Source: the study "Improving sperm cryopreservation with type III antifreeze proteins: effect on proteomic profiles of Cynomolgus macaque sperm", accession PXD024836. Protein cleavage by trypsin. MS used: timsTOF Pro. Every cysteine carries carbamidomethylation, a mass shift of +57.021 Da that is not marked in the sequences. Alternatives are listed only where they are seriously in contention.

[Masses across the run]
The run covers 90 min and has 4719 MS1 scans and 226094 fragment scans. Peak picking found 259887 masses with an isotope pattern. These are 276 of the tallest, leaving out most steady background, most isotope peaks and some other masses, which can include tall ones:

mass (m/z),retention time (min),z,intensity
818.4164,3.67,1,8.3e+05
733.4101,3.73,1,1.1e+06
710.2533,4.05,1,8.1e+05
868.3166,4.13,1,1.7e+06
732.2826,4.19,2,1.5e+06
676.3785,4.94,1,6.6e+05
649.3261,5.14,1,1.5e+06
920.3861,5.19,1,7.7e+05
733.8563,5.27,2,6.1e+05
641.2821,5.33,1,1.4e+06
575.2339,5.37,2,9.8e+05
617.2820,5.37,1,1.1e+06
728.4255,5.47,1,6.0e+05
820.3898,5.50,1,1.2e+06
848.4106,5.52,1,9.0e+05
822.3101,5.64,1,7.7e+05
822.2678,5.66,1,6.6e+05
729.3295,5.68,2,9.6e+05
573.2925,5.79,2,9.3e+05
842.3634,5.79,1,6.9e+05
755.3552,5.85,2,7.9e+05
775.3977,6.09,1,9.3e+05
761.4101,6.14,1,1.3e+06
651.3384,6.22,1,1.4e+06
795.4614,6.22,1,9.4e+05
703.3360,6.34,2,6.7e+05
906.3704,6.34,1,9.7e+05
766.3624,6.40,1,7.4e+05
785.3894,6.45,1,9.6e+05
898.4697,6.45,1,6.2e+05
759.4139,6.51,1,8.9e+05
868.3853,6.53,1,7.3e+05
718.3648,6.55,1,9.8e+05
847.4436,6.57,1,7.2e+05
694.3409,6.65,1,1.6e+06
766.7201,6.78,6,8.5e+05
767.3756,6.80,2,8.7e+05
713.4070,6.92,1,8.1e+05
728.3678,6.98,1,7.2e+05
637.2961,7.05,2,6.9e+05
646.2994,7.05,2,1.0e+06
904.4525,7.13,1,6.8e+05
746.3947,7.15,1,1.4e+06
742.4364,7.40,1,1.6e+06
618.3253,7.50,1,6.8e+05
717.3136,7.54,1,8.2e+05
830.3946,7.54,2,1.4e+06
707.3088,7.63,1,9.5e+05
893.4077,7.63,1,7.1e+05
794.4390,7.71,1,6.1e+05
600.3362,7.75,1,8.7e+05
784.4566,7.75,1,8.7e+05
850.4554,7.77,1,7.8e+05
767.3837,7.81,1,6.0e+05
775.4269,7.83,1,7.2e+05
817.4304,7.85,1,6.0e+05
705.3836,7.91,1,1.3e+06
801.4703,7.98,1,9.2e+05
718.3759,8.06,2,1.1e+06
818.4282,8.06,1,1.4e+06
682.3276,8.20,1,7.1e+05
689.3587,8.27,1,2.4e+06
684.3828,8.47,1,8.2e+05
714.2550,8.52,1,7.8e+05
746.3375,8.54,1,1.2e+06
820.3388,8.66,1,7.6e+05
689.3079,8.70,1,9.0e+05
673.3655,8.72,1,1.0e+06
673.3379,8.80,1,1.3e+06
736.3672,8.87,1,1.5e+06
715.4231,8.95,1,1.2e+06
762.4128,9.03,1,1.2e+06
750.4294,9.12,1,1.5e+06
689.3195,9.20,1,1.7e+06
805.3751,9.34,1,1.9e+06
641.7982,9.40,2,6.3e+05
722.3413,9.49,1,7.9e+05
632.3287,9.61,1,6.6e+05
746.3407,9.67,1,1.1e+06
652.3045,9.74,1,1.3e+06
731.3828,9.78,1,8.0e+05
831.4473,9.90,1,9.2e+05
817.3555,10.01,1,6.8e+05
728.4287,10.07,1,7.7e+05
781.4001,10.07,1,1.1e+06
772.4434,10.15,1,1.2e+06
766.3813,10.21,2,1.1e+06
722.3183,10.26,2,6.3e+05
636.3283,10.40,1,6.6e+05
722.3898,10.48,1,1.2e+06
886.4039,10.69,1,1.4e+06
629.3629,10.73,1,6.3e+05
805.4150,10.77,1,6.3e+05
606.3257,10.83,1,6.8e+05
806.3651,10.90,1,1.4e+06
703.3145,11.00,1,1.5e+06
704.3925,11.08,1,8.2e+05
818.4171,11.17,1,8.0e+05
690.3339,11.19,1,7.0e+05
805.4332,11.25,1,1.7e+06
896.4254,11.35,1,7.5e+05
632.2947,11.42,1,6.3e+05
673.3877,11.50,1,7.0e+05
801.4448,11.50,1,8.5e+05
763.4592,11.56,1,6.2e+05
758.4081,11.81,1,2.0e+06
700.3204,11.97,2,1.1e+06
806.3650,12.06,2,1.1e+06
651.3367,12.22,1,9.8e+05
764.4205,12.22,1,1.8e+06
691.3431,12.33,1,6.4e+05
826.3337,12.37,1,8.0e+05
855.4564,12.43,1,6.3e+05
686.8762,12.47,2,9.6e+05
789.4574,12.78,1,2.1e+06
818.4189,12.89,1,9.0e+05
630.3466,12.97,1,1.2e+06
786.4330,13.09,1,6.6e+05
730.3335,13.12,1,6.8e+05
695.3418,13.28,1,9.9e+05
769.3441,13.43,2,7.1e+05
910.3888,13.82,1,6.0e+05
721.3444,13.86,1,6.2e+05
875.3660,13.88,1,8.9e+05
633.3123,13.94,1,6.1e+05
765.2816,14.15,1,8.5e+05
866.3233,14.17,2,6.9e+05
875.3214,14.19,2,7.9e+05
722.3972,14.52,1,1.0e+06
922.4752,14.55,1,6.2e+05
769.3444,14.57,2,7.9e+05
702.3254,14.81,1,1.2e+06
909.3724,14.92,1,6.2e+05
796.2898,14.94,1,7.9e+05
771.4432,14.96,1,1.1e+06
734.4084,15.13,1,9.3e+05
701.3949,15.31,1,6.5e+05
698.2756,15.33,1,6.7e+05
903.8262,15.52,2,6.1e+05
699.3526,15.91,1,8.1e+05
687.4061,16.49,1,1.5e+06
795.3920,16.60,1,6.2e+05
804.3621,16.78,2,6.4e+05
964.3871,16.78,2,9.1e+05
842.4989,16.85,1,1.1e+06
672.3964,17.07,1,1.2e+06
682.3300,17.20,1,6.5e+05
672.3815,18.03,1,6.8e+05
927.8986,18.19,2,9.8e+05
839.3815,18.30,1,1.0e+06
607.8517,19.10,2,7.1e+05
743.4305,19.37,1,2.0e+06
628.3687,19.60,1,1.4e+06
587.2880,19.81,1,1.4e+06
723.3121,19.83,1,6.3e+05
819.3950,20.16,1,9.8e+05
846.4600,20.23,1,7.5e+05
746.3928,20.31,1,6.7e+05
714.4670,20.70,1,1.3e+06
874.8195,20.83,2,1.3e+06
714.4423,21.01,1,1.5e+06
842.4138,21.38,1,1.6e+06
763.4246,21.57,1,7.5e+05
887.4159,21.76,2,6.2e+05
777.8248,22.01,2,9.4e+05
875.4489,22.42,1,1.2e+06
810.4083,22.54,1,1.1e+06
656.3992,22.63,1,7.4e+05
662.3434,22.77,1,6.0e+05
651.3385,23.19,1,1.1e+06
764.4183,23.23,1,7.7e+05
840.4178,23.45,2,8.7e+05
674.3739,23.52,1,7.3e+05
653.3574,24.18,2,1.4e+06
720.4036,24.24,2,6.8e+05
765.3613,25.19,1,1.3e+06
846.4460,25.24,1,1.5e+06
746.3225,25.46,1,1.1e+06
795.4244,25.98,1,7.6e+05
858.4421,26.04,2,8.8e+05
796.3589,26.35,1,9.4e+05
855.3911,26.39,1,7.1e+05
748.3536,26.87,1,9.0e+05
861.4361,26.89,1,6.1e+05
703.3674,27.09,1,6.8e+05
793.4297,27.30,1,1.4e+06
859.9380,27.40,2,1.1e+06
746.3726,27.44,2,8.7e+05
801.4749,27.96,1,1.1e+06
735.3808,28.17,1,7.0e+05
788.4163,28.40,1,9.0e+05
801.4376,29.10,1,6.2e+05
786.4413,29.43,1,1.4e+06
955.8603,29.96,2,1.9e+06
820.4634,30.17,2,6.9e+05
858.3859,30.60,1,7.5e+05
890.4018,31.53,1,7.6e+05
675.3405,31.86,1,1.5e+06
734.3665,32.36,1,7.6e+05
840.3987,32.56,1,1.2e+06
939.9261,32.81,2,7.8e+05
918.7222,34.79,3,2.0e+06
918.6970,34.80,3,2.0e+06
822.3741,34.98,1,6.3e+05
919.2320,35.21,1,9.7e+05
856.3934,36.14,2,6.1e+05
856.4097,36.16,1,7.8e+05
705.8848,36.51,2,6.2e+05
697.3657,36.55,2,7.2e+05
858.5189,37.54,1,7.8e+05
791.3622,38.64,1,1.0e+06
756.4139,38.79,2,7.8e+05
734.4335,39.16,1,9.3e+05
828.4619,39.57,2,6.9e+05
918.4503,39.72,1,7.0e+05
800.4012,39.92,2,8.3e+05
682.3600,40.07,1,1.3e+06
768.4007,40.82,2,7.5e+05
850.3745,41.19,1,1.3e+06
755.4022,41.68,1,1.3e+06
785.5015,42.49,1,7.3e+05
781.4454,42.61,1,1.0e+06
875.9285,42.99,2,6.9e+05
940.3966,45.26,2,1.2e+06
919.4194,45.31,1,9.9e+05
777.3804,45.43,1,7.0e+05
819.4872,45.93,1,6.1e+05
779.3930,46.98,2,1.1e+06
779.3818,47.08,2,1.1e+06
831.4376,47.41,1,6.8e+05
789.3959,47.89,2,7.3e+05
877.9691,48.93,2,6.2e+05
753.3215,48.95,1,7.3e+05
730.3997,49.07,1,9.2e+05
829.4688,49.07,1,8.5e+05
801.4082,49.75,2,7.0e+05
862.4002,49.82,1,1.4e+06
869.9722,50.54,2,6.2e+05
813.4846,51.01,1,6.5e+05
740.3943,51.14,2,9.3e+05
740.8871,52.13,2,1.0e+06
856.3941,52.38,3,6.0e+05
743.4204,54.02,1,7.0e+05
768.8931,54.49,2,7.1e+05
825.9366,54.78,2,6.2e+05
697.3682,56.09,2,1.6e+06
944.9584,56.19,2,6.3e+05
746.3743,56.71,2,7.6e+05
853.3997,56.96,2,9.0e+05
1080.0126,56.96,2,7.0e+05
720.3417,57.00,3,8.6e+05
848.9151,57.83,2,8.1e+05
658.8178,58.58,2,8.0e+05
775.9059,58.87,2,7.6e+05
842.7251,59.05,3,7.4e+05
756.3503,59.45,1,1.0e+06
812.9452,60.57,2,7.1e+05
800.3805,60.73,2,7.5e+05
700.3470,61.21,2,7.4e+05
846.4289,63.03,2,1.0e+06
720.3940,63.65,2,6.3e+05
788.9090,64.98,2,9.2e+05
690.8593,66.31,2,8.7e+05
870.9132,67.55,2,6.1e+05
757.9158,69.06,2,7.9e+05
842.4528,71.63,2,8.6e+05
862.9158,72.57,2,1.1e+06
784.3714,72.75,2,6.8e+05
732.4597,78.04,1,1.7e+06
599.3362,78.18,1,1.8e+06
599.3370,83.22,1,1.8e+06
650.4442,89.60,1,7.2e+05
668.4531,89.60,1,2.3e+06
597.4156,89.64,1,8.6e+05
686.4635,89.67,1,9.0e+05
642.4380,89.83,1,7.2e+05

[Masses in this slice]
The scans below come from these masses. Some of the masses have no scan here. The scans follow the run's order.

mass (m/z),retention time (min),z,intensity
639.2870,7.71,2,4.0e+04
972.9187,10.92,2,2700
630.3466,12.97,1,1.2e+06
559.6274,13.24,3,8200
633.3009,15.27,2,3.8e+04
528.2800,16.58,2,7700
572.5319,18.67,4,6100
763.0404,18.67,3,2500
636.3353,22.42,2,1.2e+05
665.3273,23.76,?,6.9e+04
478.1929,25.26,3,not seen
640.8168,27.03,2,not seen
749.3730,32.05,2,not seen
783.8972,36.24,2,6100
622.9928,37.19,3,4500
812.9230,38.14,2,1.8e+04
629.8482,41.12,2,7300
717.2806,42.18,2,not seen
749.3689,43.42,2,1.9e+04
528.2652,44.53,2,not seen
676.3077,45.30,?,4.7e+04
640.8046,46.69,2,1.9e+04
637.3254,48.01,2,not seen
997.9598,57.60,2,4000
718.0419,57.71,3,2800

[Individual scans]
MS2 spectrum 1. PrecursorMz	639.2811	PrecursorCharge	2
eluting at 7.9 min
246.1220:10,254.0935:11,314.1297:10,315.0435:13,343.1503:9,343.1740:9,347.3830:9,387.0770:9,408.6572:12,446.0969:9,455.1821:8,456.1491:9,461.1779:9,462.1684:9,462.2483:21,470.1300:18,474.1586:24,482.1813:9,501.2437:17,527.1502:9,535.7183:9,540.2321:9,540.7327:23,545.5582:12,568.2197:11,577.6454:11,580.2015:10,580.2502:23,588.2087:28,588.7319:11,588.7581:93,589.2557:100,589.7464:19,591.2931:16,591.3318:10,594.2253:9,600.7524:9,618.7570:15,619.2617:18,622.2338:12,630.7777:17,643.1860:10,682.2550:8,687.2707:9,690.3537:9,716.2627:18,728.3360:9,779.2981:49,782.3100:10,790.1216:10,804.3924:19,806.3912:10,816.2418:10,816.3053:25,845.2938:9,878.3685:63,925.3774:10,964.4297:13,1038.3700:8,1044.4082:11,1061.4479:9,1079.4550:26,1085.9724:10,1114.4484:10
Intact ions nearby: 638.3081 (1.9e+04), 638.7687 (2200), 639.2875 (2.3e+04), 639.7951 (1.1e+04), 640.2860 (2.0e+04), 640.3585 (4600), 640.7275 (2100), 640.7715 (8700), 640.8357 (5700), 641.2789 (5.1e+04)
Assignments: [(462.25, "y4"), (591.29, "y5"), (690.35, "y6"), (804.39, "y7"), (964.43, "y8"), (1079.46, "y9"), (540.23, "y9^2+"), (588.76, "y10^2+"), (314.13, "b3"), (474.16, "b4"), (588.21, "b5"), (687.27, "b6"), (816.31, "b7"), (1044.41, "b9"), (1061.45, "y9-H2O"), (580.25, "y10-NH3^2+"), (456.15, "b4-H2O"), (630.78, "precursor-NH3^2+"), (589.26, "y10^2+ M+1")]
Sequence: TPDCNVEEVSK
Confidence: confident, 99%

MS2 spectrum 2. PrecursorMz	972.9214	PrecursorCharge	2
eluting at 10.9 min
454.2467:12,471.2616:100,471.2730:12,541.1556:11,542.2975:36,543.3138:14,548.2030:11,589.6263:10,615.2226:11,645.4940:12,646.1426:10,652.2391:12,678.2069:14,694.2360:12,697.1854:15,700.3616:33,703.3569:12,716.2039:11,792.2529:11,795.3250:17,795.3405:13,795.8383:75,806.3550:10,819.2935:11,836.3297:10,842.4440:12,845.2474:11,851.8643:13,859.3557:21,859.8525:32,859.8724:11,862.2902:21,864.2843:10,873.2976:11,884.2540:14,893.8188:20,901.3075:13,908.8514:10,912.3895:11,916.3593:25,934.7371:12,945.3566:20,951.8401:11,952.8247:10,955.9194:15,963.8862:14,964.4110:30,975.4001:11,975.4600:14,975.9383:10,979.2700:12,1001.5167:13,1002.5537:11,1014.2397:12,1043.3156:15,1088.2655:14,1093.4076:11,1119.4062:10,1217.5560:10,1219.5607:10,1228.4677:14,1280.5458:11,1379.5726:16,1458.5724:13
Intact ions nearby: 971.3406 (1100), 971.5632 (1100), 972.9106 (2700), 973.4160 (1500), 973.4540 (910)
Assignments: [(471.27, "y4"), (542.30, "y5"), (700.36, "y7"), (1217.56, "y13"), (795.34, "y16^2+"), (859.36, "y17^2+"), (945.36, "b8"), (454.25, "y4-NH3"), (1228.47, "b12-NH3"), (964.41, "precursor-NH3^2+"), (859.85, "y17^2+ M+1")]
Sequence: LNQPDCGCGSGVSAAPAQR
Confidence: probable, 90%

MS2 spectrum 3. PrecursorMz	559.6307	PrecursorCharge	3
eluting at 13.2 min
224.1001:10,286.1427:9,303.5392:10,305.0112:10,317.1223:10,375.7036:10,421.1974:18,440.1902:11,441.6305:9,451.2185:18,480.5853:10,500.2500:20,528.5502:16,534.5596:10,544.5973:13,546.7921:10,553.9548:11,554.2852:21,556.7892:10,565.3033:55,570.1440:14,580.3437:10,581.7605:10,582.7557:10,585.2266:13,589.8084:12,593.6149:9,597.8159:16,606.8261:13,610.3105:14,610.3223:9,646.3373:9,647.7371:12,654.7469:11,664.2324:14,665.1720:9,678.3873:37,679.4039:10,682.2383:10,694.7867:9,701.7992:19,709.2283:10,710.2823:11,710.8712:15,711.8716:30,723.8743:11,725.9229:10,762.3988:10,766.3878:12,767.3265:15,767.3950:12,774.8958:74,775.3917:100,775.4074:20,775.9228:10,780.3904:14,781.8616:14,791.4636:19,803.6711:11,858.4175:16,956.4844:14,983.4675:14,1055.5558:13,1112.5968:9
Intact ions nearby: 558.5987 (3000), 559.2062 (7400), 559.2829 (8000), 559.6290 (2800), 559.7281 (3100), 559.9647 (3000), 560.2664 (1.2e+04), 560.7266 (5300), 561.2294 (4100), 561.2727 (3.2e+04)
Assignments: [(565.30, "y4"), (678.39, "y5"), (791.46, "y6"), (646.34, "y10^2+"), (710.87, "y11^2+"), (774.90, "y12^2+"), (500.25, "b8^2+"), (1112.60, "b9"), (556.79, "b9^2+"), (286.14, "y2-NH3"), (766.39, "y12-NH3^2+"), (597.82, "b10-NH3^2+"), (553.95, "precursor-NH3^3+"), (554.29, "precursor-NH3^3+ M+1"), (775.39, "y12^2+ M+1")]
Sequence: KQERPCSLLVYQR
Confidence: probable, 90%

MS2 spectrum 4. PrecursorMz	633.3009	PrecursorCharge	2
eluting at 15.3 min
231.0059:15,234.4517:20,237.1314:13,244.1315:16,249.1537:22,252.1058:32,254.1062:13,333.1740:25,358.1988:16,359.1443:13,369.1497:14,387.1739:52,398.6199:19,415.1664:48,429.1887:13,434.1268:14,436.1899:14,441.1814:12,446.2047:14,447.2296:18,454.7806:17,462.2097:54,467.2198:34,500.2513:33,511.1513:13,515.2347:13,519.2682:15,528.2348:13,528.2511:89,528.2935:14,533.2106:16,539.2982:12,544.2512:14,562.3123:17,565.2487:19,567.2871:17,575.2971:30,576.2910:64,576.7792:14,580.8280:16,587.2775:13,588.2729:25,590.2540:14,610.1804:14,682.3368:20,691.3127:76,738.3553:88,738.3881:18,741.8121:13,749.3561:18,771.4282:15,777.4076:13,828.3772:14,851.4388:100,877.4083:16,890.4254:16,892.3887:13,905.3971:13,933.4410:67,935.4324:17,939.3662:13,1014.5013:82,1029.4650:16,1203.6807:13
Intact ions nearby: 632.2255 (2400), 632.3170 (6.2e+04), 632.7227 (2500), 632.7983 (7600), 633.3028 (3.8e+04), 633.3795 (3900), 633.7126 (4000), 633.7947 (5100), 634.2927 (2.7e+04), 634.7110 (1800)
Assignments: [(333.17, "y3"), (462.21, "y4"), (575.30, "y5"), (738.36, "y6"), (851.44, "y7"), (1014.50, "y8"), (576.29, "y9^2+"), (252.11, "b3"), (415.17, "b4"), (528.25, "b5"), (691.31, "b6"), (933.44, "b8"), (467.22, "b8^2+"), (567.29, "y9-H2O^2+"), (387.17, "a4")]
Sequence: GGHYIYLEADK
Confidence: confident, 99%

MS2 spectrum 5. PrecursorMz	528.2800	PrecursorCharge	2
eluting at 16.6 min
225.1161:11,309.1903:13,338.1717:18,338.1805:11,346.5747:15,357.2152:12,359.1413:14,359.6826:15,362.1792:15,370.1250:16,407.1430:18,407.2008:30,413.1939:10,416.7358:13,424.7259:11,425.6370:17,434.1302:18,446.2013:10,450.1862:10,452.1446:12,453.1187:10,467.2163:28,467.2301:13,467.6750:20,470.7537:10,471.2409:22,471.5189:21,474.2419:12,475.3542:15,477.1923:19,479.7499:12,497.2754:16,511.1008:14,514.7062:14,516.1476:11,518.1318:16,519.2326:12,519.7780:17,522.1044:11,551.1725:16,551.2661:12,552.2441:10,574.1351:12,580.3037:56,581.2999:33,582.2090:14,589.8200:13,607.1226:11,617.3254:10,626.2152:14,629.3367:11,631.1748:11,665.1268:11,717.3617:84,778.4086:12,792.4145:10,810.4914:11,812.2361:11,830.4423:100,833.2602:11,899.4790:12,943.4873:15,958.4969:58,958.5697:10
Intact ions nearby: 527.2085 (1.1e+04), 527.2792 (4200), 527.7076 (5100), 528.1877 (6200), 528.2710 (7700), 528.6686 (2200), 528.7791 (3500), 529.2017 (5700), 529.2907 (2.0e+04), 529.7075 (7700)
Assignments: [(338.18, "y2"), (467.23, "y3"), (580.30, "y4"), (717.36, "y5"), (830.44, "y6"), (958.50, "y7"), (479.75, "y7^2+"), (450.19, "y3-NH3"), (470.75, "y7-H2O^2+"), (471.24, "y7-NH3^2+"), (519.78, "precursor-NH3^2+")]
Sequence: PQLHLEYR
Confidence: confident, 99%

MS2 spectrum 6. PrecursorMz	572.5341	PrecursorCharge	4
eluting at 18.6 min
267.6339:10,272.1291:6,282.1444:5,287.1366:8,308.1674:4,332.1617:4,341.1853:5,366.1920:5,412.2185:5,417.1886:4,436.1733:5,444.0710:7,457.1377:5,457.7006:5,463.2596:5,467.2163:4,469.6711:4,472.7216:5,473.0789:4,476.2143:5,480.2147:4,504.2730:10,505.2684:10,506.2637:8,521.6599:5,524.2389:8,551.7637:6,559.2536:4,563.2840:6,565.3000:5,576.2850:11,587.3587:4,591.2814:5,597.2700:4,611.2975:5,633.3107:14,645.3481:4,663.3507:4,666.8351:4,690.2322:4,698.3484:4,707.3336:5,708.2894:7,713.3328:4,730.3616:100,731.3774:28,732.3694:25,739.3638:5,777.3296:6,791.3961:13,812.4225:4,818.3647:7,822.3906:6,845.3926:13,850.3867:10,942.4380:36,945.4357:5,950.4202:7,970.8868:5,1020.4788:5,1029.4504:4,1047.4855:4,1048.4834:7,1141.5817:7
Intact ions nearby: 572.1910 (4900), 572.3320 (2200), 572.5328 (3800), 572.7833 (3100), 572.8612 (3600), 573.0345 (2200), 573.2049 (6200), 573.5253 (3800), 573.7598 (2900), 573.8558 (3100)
Assignments: [(504.27, "y4"), (633.31, "y5"), (730.36, "y6"), (845.39, "y7"), (942.44, "y8"), (1141.58, "y10"), (267.63, "b5^2+"), (591.28, "b6"), (467.22, "b10^2+"), (1047.49, "b11"), (524.24, "b11^2+"), (287.14, "y2-NH3"), (713.33, "y6-NH3"), (1029.45, "b11-H2O"), (1048.48, "b21-NH3^2+"), (563.28, "a6"), (308.17, "int LGH")]
Sequence: PELGHGVEGGNVAKPDPEVTER
Confidence: probable, 90%

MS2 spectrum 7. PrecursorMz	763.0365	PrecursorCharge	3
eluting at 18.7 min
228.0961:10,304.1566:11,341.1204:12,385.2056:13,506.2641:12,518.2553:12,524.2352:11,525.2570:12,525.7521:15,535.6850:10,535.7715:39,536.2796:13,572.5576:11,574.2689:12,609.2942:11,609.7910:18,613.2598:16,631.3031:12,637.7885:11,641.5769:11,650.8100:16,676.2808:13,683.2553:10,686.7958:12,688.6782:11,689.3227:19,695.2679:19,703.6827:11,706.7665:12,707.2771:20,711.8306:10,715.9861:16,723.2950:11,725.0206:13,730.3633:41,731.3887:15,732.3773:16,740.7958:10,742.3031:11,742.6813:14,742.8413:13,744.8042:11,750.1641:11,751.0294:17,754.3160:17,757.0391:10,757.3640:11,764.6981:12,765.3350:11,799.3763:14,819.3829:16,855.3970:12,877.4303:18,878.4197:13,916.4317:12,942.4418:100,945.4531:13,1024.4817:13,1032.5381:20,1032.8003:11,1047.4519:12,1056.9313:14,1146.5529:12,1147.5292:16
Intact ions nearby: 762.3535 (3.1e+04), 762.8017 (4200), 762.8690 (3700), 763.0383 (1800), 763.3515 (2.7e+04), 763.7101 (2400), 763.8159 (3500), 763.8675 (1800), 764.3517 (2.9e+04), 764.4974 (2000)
The same neutral mass as scan 6, in a different charge state and at about the same time. Shared peaks include that scan's b11^2+, y6 and y8.
Assignments: [(304.16, "y2"), (730.36, "y6"), (942.44, "y8"), (535.77, "y9^2+"), (799.38, "y15^2+"), (877.43, "y17^2+"), (819.38, "b8"), (524.24, "b11^2+"), (1146.55, "b12"), (609.29, "b13^2+"), (757.04, "precursor-H2O^3+"), (757.36, "precursor-NH3^3+")]
Sequence: PELGHGVEGGNVAKPDPEVTER
Confidence: probable, 90%

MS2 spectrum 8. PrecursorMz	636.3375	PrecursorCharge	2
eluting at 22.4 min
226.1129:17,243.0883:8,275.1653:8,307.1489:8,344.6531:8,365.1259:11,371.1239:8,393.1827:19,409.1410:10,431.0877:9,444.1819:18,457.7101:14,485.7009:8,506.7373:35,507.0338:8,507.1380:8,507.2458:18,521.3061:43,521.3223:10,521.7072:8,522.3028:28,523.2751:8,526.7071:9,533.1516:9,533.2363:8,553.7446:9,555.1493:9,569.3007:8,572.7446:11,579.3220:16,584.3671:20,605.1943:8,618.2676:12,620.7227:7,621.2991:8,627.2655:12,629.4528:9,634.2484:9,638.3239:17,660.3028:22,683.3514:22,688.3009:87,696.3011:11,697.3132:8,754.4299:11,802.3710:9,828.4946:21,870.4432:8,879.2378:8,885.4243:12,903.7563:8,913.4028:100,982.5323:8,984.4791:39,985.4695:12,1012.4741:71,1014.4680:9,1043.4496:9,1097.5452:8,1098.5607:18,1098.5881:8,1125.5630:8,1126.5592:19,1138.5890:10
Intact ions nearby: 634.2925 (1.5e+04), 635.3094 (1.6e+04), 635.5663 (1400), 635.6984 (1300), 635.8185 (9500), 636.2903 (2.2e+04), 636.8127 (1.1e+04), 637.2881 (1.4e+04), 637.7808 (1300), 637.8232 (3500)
Assignments: [(584.37, "y5"), (828.49, "y7"), (521.31, "y9^2+"), (444.18, "b4"), (688.30, "b6"), (344.65, "b6^2+"), (393.18, "b7^2+"), (913.40, "b8"), (1012.47, "b9"), (506.74, "b9^2+"), (1125.56, "b10"), (660.30, "a6"), (984.48, "a9"), (569.30, "int PFPQV")]
Sequence: DDGRPFPQVIK
Confidence: confident, 99%

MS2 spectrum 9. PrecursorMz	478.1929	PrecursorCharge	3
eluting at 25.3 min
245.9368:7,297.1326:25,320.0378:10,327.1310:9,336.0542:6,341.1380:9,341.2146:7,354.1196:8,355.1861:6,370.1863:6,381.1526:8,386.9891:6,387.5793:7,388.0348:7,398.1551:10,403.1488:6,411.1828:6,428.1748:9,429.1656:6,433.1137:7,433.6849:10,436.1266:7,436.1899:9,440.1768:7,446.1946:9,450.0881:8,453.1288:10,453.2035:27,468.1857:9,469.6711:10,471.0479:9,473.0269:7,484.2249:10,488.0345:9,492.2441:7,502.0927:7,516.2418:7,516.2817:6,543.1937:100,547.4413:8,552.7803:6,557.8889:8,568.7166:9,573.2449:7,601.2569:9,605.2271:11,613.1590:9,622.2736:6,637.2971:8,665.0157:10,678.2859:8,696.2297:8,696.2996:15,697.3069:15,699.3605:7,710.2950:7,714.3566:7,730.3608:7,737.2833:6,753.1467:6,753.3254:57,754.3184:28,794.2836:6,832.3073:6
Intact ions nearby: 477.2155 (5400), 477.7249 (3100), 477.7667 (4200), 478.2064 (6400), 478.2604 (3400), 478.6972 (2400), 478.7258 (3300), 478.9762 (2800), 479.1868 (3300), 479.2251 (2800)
Assignments: [(453.20, "y3"), (696.30, "y5"), (753.33, "y6"), (543.19, "b4"), (737.28, "b6"), (794.28, "b7"), (678.29, "y5-H2O"), (297.13, "b2-H2O"), (428.17, "b3-H2O")]
Sequence: QWMD[-18.0106]HGGWYDR
Confidence: unlikely, 25%
Could also be: something else [likely, 75%]

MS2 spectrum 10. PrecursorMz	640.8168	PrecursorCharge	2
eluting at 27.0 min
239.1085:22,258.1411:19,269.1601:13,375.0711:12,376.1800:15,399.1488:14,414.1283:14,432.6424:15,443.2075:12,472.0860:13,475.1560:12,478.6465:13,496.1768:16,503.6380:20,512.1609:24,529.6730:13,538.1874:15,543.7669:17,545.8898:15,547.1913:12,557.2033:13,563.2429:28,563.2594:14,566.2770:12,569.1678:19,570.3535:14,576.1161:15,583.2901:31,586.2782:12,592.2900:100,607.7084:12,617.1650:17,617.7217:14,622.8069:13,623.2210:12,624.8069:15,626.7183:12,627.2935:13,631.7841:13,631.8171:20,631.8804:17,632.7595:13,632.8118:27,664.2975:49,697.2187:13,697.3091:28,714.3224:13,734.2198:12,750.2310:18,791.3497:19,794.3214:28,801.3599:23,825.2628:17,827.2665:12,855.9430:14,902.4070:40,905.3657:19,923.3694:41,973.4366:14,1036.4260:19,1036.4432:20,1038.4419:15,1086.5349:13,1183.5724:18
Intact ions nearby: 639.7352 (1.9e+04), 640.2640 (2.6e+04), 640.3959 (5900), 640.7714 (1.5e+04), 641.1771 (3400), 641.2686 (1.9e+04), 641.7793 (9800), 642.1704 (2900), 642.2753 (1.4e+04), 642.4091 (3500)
Assignments: [(563.26, "y4"), (664.30, "y5"), (801.36, "y6"), (902.41, "y7"), (973.44, "y8"), (1086.53, "y9"), (543.77, "y9^2+"), (1183.57, "y10"), (592.29, "y10^2+"), (583.29, "y10-H2O^2+"), (631.82, "precursor-H2O^2+")]
Sequence: PPLATHTICDR
Confidence: confident, 99%

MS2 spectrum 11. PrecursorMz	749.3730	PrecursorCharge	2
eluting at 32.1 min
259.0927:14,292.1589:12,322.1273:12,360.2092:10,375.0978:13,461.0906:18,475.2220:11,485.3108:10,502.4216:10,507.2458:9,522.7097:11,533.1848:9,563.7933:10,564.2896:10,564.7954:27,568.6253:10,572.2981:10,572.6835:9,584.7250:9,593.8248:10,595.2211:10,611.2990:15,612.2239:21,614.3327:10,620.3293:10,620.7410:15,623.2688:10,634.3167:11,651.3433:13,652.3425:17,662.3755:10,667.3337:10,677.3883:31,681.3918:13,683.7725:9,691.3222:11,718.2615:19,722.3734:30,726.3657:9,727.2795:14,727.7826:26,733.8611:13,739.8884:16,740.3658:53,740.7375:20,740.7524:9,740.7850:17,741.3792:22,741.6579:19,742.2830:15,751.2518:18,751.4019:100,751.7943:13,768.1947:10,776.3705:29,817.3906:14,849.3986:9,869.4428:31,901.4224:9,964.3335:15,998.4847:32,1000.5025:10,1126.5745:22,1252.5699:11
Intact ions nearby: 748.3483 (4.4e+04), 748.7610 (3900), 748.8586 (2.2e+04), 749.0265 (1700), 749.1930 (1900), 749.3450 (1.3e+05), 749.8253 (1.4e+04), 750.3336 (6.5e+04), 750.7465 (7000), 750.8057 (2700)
Assignments: [(651.34, "y6"), (722.37, "y7"), (869.44, "y8"), (998.48, "y9"), (1126.57, "y10"), (563.79, "y10^2+"), (620.33, "y11^2+"), (259.09, "b2"), (776.37, "b6"), (1252.57, "b11"), (634.32, "y6-NH3"), (611.30, "b5-H2O"), (901.42, "b8-NH3"), (740.37, "precursor-H2O^2+"), (564.29, "y10^2+ M+1")]
Sequence: EEIKEFAAGYNVK
Confidence: confident, 99%

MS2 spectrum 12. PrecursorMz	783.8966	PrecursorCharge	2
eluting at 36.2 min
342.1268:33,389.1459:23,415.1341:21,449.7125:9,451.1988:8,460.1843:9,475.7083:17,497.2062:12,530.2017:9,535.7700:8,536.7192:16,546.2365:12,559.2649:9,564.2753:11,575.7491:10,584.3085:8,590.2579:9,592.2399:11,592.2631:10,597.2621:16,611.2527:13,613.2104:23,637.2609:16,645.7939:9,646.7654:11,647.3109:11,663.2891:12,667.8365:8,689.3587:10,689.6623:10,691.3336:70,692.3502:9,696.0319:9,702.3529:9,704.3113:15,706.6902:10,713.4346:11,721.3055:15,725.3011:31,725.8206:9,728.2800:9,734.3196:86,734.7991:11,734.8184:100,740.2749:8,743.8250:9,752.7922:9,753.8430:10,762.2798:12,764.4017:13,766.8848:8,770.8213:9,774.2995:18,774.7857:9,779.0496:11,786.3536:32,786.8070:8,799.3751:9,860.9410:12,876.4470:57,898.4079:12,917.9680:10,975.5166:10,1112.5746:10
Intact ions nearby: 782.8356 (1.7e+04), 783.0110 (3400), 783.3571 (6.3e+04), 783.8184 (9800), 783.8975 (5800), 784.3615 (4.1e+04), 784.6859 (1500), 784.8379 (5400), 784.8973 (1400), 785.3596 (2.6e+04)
Assignments: [(876.45, "y7"), (975.52, "y8"), (1112.57, "y9"), (342.13, "b3"), (592.26, "b5"), (691.33, "b6"), (564.28, "a5")]
Sequence: PEDIHVPNIYVDR
Confidence: possible, 60%
Could also be: something else [possible, 40%]

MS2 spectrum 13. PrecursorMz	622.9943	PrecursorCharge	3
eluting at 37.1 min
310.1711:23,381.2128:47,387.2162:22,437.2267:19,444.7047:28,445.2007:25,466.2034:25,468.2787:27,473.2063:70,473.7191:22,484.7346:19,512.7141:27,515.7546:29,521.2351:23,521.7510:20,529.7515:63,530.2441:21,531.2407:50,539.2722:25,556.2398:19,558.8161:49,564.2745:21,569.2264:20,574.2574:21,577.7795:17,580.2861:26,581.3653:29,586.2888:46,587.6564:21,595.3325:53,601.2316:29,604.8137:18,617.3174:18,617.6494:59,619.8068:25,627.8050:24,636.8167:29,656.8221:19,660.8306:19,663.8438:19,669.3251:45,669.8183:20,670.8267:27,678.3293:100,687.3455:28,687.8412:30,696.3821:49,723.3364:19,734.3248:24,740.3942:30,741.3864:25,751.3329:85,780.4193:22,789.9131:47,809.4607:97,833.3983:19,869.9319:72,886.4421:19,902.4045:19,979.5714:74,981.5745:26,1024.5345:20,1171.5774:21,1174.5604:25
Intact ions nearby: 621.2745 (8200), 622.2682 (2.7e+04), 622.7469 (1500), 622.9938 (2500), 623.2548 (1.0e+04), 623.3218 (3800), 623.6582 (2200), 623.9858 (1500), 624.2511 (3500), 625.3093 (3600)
Assignments: [(310.17, "y2"), (381.21, "y3"), (595.33, "y5"), (696.38, "y6"), (809.46, "y7"), (979.57, "y9"), (558.82, "y10^2+"), (740.39, "y13^2+"), (789.91, "y14^2+"), (869.93, "y15^2+"), (751.33, "b6"), (444.70, "b7^2+"), (473.21, "b8^2+"), (529.75, "b9^2+"), (1171.58, "b10"), (586.29, "b10^2+"), (636.82, "b11^2+"), (687.35, "b12^2+"), (521.24, "b9-NH3^2+"), (577.78, "b10-NH3^2+"), (627.81, "b11-H2O^2+"), (678.33, "b12-H2O^2+"), (723.34, "a6"), (617.32, "precursor-NH3^3+"), (387.22, "int TTIA"), (687.84, "b12^2+ M+1")]
Sequence: KCVFSEHGLLTTIAYK
Confidence: confident, 99%

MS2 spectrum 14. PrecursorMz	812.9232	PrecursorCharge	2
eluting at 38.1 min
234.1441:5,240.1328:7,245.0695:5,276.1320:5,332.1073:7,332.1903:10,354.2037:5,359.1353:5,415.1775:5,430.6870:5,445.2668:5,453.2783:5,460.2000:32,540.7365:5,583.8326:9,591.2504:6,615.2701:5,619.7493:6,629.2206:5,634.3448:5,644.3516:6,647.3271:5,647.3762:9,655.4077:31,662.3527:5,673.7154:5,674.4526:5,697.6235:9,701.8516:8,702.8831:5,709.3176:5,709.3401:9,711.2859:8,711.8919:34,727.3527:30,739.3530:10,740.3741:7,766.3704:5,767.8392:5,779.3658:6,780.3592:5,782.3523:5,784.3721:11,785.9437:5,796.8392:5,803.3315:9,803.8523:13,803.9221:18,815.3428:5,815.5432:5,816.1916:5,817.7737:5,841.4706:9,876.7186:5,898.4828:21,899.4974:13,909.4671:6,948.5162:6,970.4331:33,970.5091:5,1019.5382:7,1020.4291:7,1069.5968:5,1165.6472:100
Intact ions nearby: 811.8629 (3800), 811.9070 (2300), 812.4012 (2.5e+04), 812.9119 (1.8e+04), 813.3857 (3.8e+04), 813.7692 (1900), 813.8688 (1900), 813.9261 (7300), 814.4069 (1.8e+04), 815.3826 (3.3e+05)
Assignments: [(332.19, "y3"), (445.27, "y4"), (655.41, "y6"), (841.47, "y8"), (898.48, "y9"), (1165.65, "y12"), (647.38, "y13^2+"), (711.89, "y14^2+"), (332.11, "b3"), (460.20, "b4"), (727.35, "b7"), (784.37, "b8"), (970.43, "b10"), (647.33, "b13^2+"), (702.88, "y14-H2O^2+"), (709.34, "b7-H2O"), (766.37, "b8-H2O"), (803.92, "precursor-H2O^2+")]
Sequence: SDEKPGIGGEPLLGQK
Confidence: probable, 90%

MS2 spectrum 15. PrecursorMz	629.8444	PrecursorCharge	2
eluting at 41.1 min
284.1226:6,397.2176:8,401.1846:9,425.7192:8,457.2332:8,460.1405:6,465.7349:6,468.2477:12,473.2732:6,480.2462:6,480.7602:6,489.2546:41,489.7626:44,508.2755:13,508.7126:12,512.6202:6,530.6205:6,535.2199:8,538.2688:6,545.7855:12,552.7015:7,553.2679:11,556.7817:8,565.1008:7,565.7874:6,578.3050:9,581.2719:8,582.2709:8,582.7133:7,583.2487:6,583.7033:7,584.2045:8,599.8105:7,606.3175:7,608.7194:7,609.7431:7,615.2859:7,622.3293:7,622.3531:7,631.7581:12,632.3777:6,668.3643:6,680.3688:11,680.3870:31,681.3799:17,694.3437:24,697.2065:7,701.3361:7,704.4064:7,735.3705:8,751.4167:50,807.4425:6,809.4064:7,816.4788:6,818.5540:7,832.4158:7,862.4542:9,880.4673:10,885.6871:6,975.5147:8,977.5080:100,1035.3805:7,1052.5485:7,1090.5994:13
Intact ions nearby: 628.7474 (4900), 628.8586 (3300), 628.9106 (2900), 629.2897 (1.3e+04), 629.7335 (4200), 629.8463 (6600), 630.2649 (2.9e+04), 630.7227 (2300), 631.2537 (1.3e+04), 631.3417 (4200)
Assignments: [(680.39, "y5"), (751.42, "y6"), (880.47, "y7"), (977.51, "y8"), (489.25, "y8^2+"), (1090.60, "y9"), (508.28, "b5"), (862.45, "b8"), (975.51, "b9"), (581.27, "int PEAPW")]
Sequence: APLPEAPWIHK
Confidence: confident, 99%

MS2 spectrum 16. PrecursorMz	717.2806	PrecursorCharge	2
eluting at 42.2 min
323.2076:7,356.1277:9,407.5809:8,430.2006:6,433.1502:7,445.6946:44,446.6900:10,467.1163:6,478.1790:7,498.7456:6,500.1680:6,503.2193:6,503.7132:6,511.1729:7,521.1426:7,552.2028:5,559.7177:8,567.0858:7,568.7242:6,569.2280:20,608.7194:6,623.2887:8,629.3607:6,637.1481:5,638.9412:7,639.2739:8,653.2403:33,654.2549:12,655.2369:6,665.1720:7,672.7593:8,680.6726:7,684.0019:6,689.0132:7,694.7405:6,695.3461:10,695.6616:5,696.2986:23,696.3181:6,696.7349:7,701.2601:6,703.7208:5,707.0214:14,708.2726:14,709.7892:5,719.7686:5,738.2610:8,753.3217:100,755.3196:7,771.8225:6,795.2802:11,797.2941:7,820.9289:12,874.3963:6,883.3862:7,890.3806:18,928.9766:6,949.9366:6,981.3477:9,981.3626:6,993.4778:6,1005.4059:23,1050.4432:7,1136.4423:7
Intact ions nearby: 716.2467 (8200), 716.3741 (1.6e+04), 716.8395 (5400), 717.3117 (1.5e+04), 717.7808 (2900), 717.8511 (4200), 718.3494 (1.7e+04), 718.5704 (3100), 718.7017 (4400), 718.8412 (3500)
Assignments: [(639.27, "y4"), (696.32, "y5"), (753.32, "y6"), (890.38, "y7"), (445.69, "y7^2+"), (1005.41, "y8"), (1136.44, "y9"), (568.72, "y9^2+"), (738.26, "b6"), (795.28, "b7"), (981.36, "b8"), (559.72, "y9-H2O^2+"), (653.24, "y10-NH3^2+"), (708.27, "precursor-H2O^2+"), (433.15, "int WMD")]
Sequence: [-17.0265]-QWMDHGGWYDR
Confidence: confident, 99%

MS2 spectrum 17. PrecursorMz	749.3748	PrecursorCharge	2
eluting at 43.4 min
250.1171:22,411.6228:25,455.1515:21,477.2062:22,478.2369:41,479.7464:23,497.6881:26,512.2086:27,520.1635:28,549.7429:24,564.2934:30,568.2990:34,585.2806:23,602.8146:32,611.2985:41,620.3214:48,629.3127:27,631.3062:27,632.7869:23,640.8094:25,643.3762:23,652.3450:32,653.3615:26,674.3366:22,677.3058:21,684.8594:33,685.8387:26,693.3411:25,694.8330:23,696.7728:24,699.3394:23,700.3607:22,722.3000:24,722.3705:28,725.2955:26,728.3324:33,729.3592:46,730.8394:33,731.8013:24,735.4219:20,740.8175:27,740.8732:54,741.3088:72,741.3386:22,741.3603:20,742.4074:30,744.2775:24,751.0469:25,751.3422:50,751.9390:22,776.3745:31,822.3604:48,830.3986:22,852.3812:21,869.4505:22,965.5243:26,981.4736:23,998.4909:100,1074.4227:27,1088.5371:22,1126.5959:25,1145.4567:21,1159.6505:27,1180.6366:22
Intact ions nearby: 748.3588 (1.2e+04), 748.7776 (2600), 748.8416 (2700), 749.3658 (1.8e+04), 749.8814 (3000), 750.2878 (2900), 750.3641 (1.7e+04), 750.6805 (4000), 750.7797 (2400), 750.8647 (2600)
Same precursor as scan 11, but 11 min later. Shared peaks include that scan's b6, y8, y9 and y10.
Assignments: [(869.45, "y8"), (998.49, "y9"), (1126.60, "y10"), (684.86, "y12^2+"), (629.31, "b5"), (776.37, "b6"), (981.47, "y9-NH3"), (611.30, "b5-H2O"), (830.40, "b7-NH3"), (740.87, "precursor-NH3^2+")]
Sequence: EEIKEFAAGYNVK
Confidence: likely, 75%
Could also be: something else [unlikely, 25%]

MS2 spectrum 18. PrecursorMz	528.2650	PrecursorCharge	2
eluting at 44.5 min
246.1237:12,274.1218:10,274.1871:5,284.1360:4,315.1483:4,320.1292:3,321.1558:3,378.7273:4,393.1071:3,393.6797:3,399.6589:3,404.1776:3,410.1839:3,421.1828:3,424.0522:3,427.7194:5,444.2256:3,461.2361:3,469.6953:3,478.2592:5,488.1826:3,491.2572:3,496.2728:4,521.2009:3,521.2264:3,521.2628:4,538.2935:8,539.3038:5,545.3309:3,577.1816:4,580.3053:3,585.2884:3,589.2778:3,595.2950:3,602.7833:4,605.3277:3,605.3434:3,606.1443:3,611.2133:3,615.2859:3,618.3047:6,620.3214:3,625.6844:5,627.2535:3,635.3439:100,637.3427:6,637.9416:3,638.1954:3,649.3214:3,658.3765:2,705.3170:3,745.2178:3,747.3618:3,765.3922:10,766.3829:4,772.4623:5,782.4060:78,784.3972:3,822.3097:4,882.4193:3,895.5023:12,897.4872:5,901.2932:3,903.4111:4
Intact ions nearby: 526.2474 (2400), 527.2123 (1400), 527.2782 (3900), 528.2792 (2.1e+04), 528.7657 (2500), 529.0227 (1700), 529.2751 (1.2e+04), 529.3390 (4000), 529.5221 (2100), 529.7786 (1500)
Assignments: [(538.29, "y4"), (635.34, "y5"), (782.41, "y6"), (895.50, "y7"), (274.12, "b2"), (421.18, "b3"), (321.16, "y2-NH3"), (521.26, "y4-NH3"), (765.39, "y6-NH3"), (246.12, "a2"), (461.24, "int PSIY")]
Sequence: CIFPSIYR
Confidence: probable, 95%

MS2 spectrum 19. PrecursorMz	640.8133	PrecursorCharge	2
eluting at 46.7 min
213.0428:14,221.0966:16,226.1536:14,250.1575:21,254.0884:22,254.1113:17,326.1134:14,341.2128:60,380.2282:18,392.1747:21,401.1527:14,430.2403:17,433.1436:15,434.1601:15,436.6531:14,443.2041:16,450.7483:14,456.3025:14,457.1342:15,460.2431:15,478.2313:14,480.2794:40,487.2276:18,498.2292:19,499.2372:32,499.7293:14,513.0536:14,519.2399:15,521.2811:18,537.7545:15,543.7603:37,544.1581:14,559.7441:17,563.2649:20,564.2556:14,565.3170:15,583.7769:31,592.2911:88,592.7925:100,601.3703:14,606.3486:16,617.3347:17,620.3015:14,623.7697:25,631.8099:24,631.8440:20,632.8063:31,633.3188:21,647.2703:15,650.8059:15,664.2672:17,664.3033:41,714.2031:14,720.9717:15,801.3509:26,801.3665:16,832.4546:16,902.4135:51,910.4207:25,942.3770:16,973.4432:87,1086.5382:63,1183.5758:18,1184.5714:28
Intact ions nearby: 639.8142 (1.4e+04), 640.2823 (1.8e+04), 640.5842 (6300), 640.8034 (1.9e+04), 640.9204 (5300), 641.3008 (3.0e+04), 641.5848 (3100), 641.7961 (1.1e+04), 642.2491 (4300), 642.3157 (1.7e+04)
The same precursor as scan 10, but 20 min later. Shared peaks include that scan's y4, y5, y6, y7, y8, y9, y10 and y10^2+.
Assignments: [(563.26, "y4"), (664.30, "y5"), (801.37, "y6"), (902.41, "y7"), (973.44, "y8"), (487.23, "y8^2+"), (1086.54, "y9"), (1183.58, "y10"), (592.29, "y10^2+"), (480.28, "b5"), (617.33, "b6"), (433.14, "y3-NH3"), (647.27, "y5-NH3"), (392.17, "y6-H2O^2+"), (443.20, "y7-NH3^2+"), (478.23, "y8-H2O^2+"), (583.78, "y10-NH3^2+"), (631.81, "precursor-H2O^2+"), (592.79, "y10^2+ M+1")]
Sequence: PPLATHTICDR
Confidence: confident, 99%

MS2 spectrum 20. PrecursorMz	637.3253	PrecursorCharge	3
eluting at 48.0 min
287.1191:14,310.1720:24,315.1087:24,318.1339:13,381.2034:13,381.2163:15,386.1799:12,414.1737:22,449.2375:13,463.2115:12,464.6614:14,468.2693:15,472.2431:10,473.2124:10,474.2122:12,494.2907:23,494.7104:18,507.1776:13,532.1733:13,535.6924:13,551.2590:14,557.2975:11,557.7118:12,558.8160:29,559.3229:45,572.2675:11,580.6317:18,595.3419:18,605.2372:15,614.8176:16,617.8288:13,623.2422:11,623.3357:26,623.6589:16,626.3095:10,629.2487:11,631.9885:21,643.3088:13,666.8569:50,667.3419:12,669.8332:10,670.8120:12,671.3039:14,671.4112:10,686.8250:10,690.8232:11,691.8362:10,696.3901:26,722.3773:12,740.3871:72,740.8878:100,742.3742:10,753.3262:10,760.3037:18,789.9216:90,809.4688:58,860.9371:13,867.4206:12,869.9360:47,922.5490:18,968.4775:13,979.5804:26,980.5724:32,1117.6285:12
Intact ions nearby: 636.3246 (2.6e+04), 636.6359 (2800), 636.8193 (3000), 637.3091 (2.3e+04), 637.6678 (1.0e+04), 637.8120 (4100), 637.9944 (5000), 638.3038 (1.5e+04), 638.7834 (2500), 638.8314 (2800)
Relative to scan 13, the neutral mass is about 42.99 Da heavier. Recurring here: scan 13's y5, y6, y7, y9, y10^2+, y13^2+, y14^2+ and y15^2+. Moved by the same mass, divided by the ion's charge: that scan's b8^2+ to 494.71, b9^2+ to 551.26.
Assignments: [(310.17, "y2"), (381.22, "y3"), (494.29, "y4"), (595.34, "y5"), (696.39, "y6"), (809.47, "y7"), (922.55, "y8"), (979.58, "y9"), (558.82, "y10^2+"), (623.34, "y11^2+"), (666.86, "y12^2+"), (740.39, "y13^2+"), (789.92, "y14^2+"), (869.94, "y15^2+"), (494.71, "b8^2+"), (551.26, "b9^2+"), (614.82, "y11-NH3^2+"), (860.94, "y15-H2O^2+"), (315.11, "b2-NH3"), (414.17, "b3-NH3"), (449.24, "int TIAY"), (463.21, "int VFSE"), (740.89, "y13^2+ M+1")]
Sequence: K[+43.0058]CVFSEHGLLTTIAYK
Confidence: likely, 80%
Could also be: [+43.0058]-KCVFSEHGLLTTIAYK [unlikely, 5%]
Too few site-determining ions to place the modification firmly.

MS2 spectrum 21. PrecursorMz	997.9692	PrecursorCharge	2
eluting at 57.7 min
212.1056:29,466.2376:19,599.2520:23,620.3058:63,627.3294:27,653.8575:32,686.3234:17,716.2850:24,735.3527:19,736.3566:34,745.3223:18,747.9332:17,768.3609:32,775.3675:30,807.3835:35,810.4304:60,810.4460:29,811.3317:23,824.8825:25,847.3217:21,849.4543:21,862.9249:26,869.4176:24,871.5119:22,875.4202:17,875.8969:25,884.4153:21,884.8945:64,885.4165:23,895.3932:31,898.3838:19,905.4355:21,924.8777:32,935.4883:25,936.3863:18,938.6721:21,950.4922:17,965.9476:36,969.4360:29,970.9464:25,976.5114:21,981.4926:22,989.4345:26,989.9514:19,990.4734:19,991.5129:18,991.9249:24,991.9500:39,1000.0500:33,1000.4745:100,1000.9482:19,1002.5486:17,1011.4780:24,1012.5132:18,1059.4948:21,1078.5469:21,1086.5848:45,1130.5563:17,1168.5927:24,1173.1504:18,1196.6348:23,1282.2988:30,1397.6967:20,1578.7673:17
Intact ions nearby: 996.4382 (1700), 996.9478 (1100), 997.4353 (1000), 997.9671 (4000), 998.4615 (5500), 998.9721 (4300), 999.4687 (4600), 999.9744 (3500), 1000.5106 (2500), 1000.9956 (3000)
Assignments: [(466.24, "y4"), (620.31, "y6"), (884.42, "y16^2+"), (599.25, "b5"), (1130.56, "b10"), (875.42, "y16-H2O^2+"), (875.90, "y16-NH3^2+")]
Sequence: LNPNCFVAITMNPGYAGR
Confidence: probable, 90%

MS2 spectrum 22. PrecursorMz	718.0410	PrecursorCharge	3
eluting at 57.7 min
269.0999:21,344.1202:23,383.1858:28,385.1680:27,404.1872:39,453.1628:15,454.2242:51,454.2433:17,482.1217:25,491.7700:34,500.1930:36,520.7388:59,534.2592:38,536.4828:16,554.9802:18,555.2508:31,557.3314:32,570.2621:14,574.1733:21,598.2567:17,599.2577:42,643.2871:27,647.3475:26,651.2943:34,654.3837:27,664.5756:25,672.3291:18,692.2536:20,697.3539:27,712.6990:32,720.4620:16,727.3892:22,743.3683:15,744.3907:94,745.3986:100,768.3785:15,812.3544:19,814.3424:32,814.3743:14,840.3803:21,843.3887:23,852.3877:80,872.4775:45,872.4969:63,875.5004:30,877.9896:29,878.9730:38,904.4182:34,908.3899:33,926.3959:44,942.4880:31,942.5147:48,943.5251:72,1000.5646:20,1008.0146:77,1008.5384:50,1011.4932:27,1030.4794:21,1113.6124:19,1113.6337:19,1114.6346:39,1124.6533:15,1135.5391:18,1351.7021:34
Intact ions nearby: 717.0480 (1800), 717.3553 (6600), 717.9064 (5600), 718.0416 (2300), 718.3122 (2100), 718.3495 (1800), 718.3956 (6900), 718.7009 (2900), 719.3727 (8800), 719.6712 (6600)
Assignments: [(534.26, "y4"), (647.35, "y5"), (744.39, "y6"), (872.50, "y7"), (1000.56, "y8"), (1113.63, "y9"), (557.33, "y9^2+"), (877.99, "y15^2+"), (942.51, "y16^2+"), (1008.01, "y17^2+"), (269.10, "b2"), (598.26, "b5"), (812.35, "b7"), (926.40, "b8"), (727.39, "y6-NH3"), (491.77, "y8-H2O^2+"), (908.39, "b8-H2O"), (1135.54, "b10-NH3")]
Sequence: HMETVVDNLLQKPLPFDR
Confidence: confident, 99%

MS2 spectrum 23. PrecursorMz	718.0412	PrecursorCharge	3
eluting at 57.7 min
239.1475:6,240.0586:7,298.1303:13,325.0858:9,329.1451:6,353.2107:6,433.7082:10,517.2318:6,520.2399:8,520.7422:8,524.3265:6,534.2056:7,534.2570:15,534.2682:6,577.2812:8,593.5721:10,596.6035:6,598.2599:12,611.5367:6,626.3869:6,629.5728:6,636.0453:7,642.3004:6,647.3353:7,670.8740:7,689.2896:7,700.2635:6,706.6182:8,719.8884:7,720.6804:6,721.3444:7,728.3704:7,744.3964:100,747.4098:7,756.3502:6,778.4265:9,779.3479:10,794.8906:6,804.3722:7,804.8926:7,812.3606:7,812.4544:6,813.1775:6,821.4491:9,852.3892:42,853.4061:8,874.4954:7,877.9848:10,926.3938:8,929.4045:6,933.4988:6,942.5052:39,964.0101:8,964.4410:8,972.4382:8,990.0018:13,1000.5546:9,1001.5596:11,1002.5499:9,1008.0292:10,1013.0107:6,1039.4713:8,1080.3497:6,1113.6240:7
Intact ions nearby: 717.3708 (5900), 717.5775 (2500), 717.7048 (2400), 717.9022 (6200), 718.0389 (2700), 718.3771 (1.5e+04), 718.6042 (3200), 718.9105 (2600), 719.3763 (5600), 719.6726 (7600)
The same precursor as scan 22 and at about the same time. The peaks in common include that scan's y4, y5, y6, y8, y9, y15^2+, y16^2+ and y17^2+.
Assignments: [(534.27, "y4"), (647.34, "y5"), (744.40, "y6"), (1000.55, "y8"), (1113.62, "y9"), (670.87, "y11^2+"), (877.98, "y15^2+"), (942.51, "y16^2+"), (1008.03, "y17^2+"), (598.26, "b5"), (812.36, "b7"), (926.39, "b8"), (1039.47, "b9"), (520.24, "b9^2+"), (517.23, "y4-NH3"), (719.89, "y12-NH3^2+"), (933.50, "y16-H2O^2+"), (329.15, "int VDN"), (520.74, "b9^2+ M+1"), (1001.56, "y8 M+1")]
Sequence: HMETVVDNLLQKPLPFDR
Confidence: confident, 99%

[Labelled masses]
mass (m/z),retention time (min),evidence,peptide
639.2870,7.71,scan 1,TPDCNVEEVSK
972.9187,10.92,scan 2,LNQPDCGCGSGVSAAPAQR
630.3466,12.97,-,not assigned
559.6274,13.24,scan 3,KQERPCSLLVYQR
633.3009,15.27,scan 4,GGHYIYLEADK
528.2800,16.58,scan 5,PQLHLEYR
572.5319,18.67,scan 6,PELGHGVEGGNVAKPDPEVTER
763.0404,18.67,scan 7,PELGHGVEGGNVAKPDPEVTER
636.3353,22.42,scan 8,DDGRPFPQVIK
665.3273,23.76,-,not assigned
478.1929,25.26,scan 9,QWMD[-18.0106]HGGWYDR (only a guess)
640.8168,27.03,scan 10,PPLATHTICDR
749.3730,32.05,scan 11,EEIKEFAAGYNVK
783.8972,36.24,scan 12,PEDIHVPNIYVDR (uncertain)
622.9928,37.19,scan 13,KCVFSEHGLLTTIAYK
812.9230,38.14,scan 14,SDEKPGIGGEPLLGQK
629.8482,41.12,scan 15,APLPEAPWIHK
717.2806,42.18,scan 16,[-17.0265]-QWMDHGGWYDR
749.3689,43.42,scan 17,EEIKEFAAGYNVK (uncertain)
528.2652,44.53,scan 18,CIFPSIYR
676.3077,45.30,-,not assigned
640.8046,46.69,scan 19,PPLATHTICDR
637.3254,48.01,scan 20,K[+43.0058]CVFSEHGLLTTIAYK (site uncertain)
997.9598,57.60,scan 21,LNPNCFVAITMNPGYAGR
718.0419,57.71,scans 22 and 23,HMETVVDNLLQKPLPFDR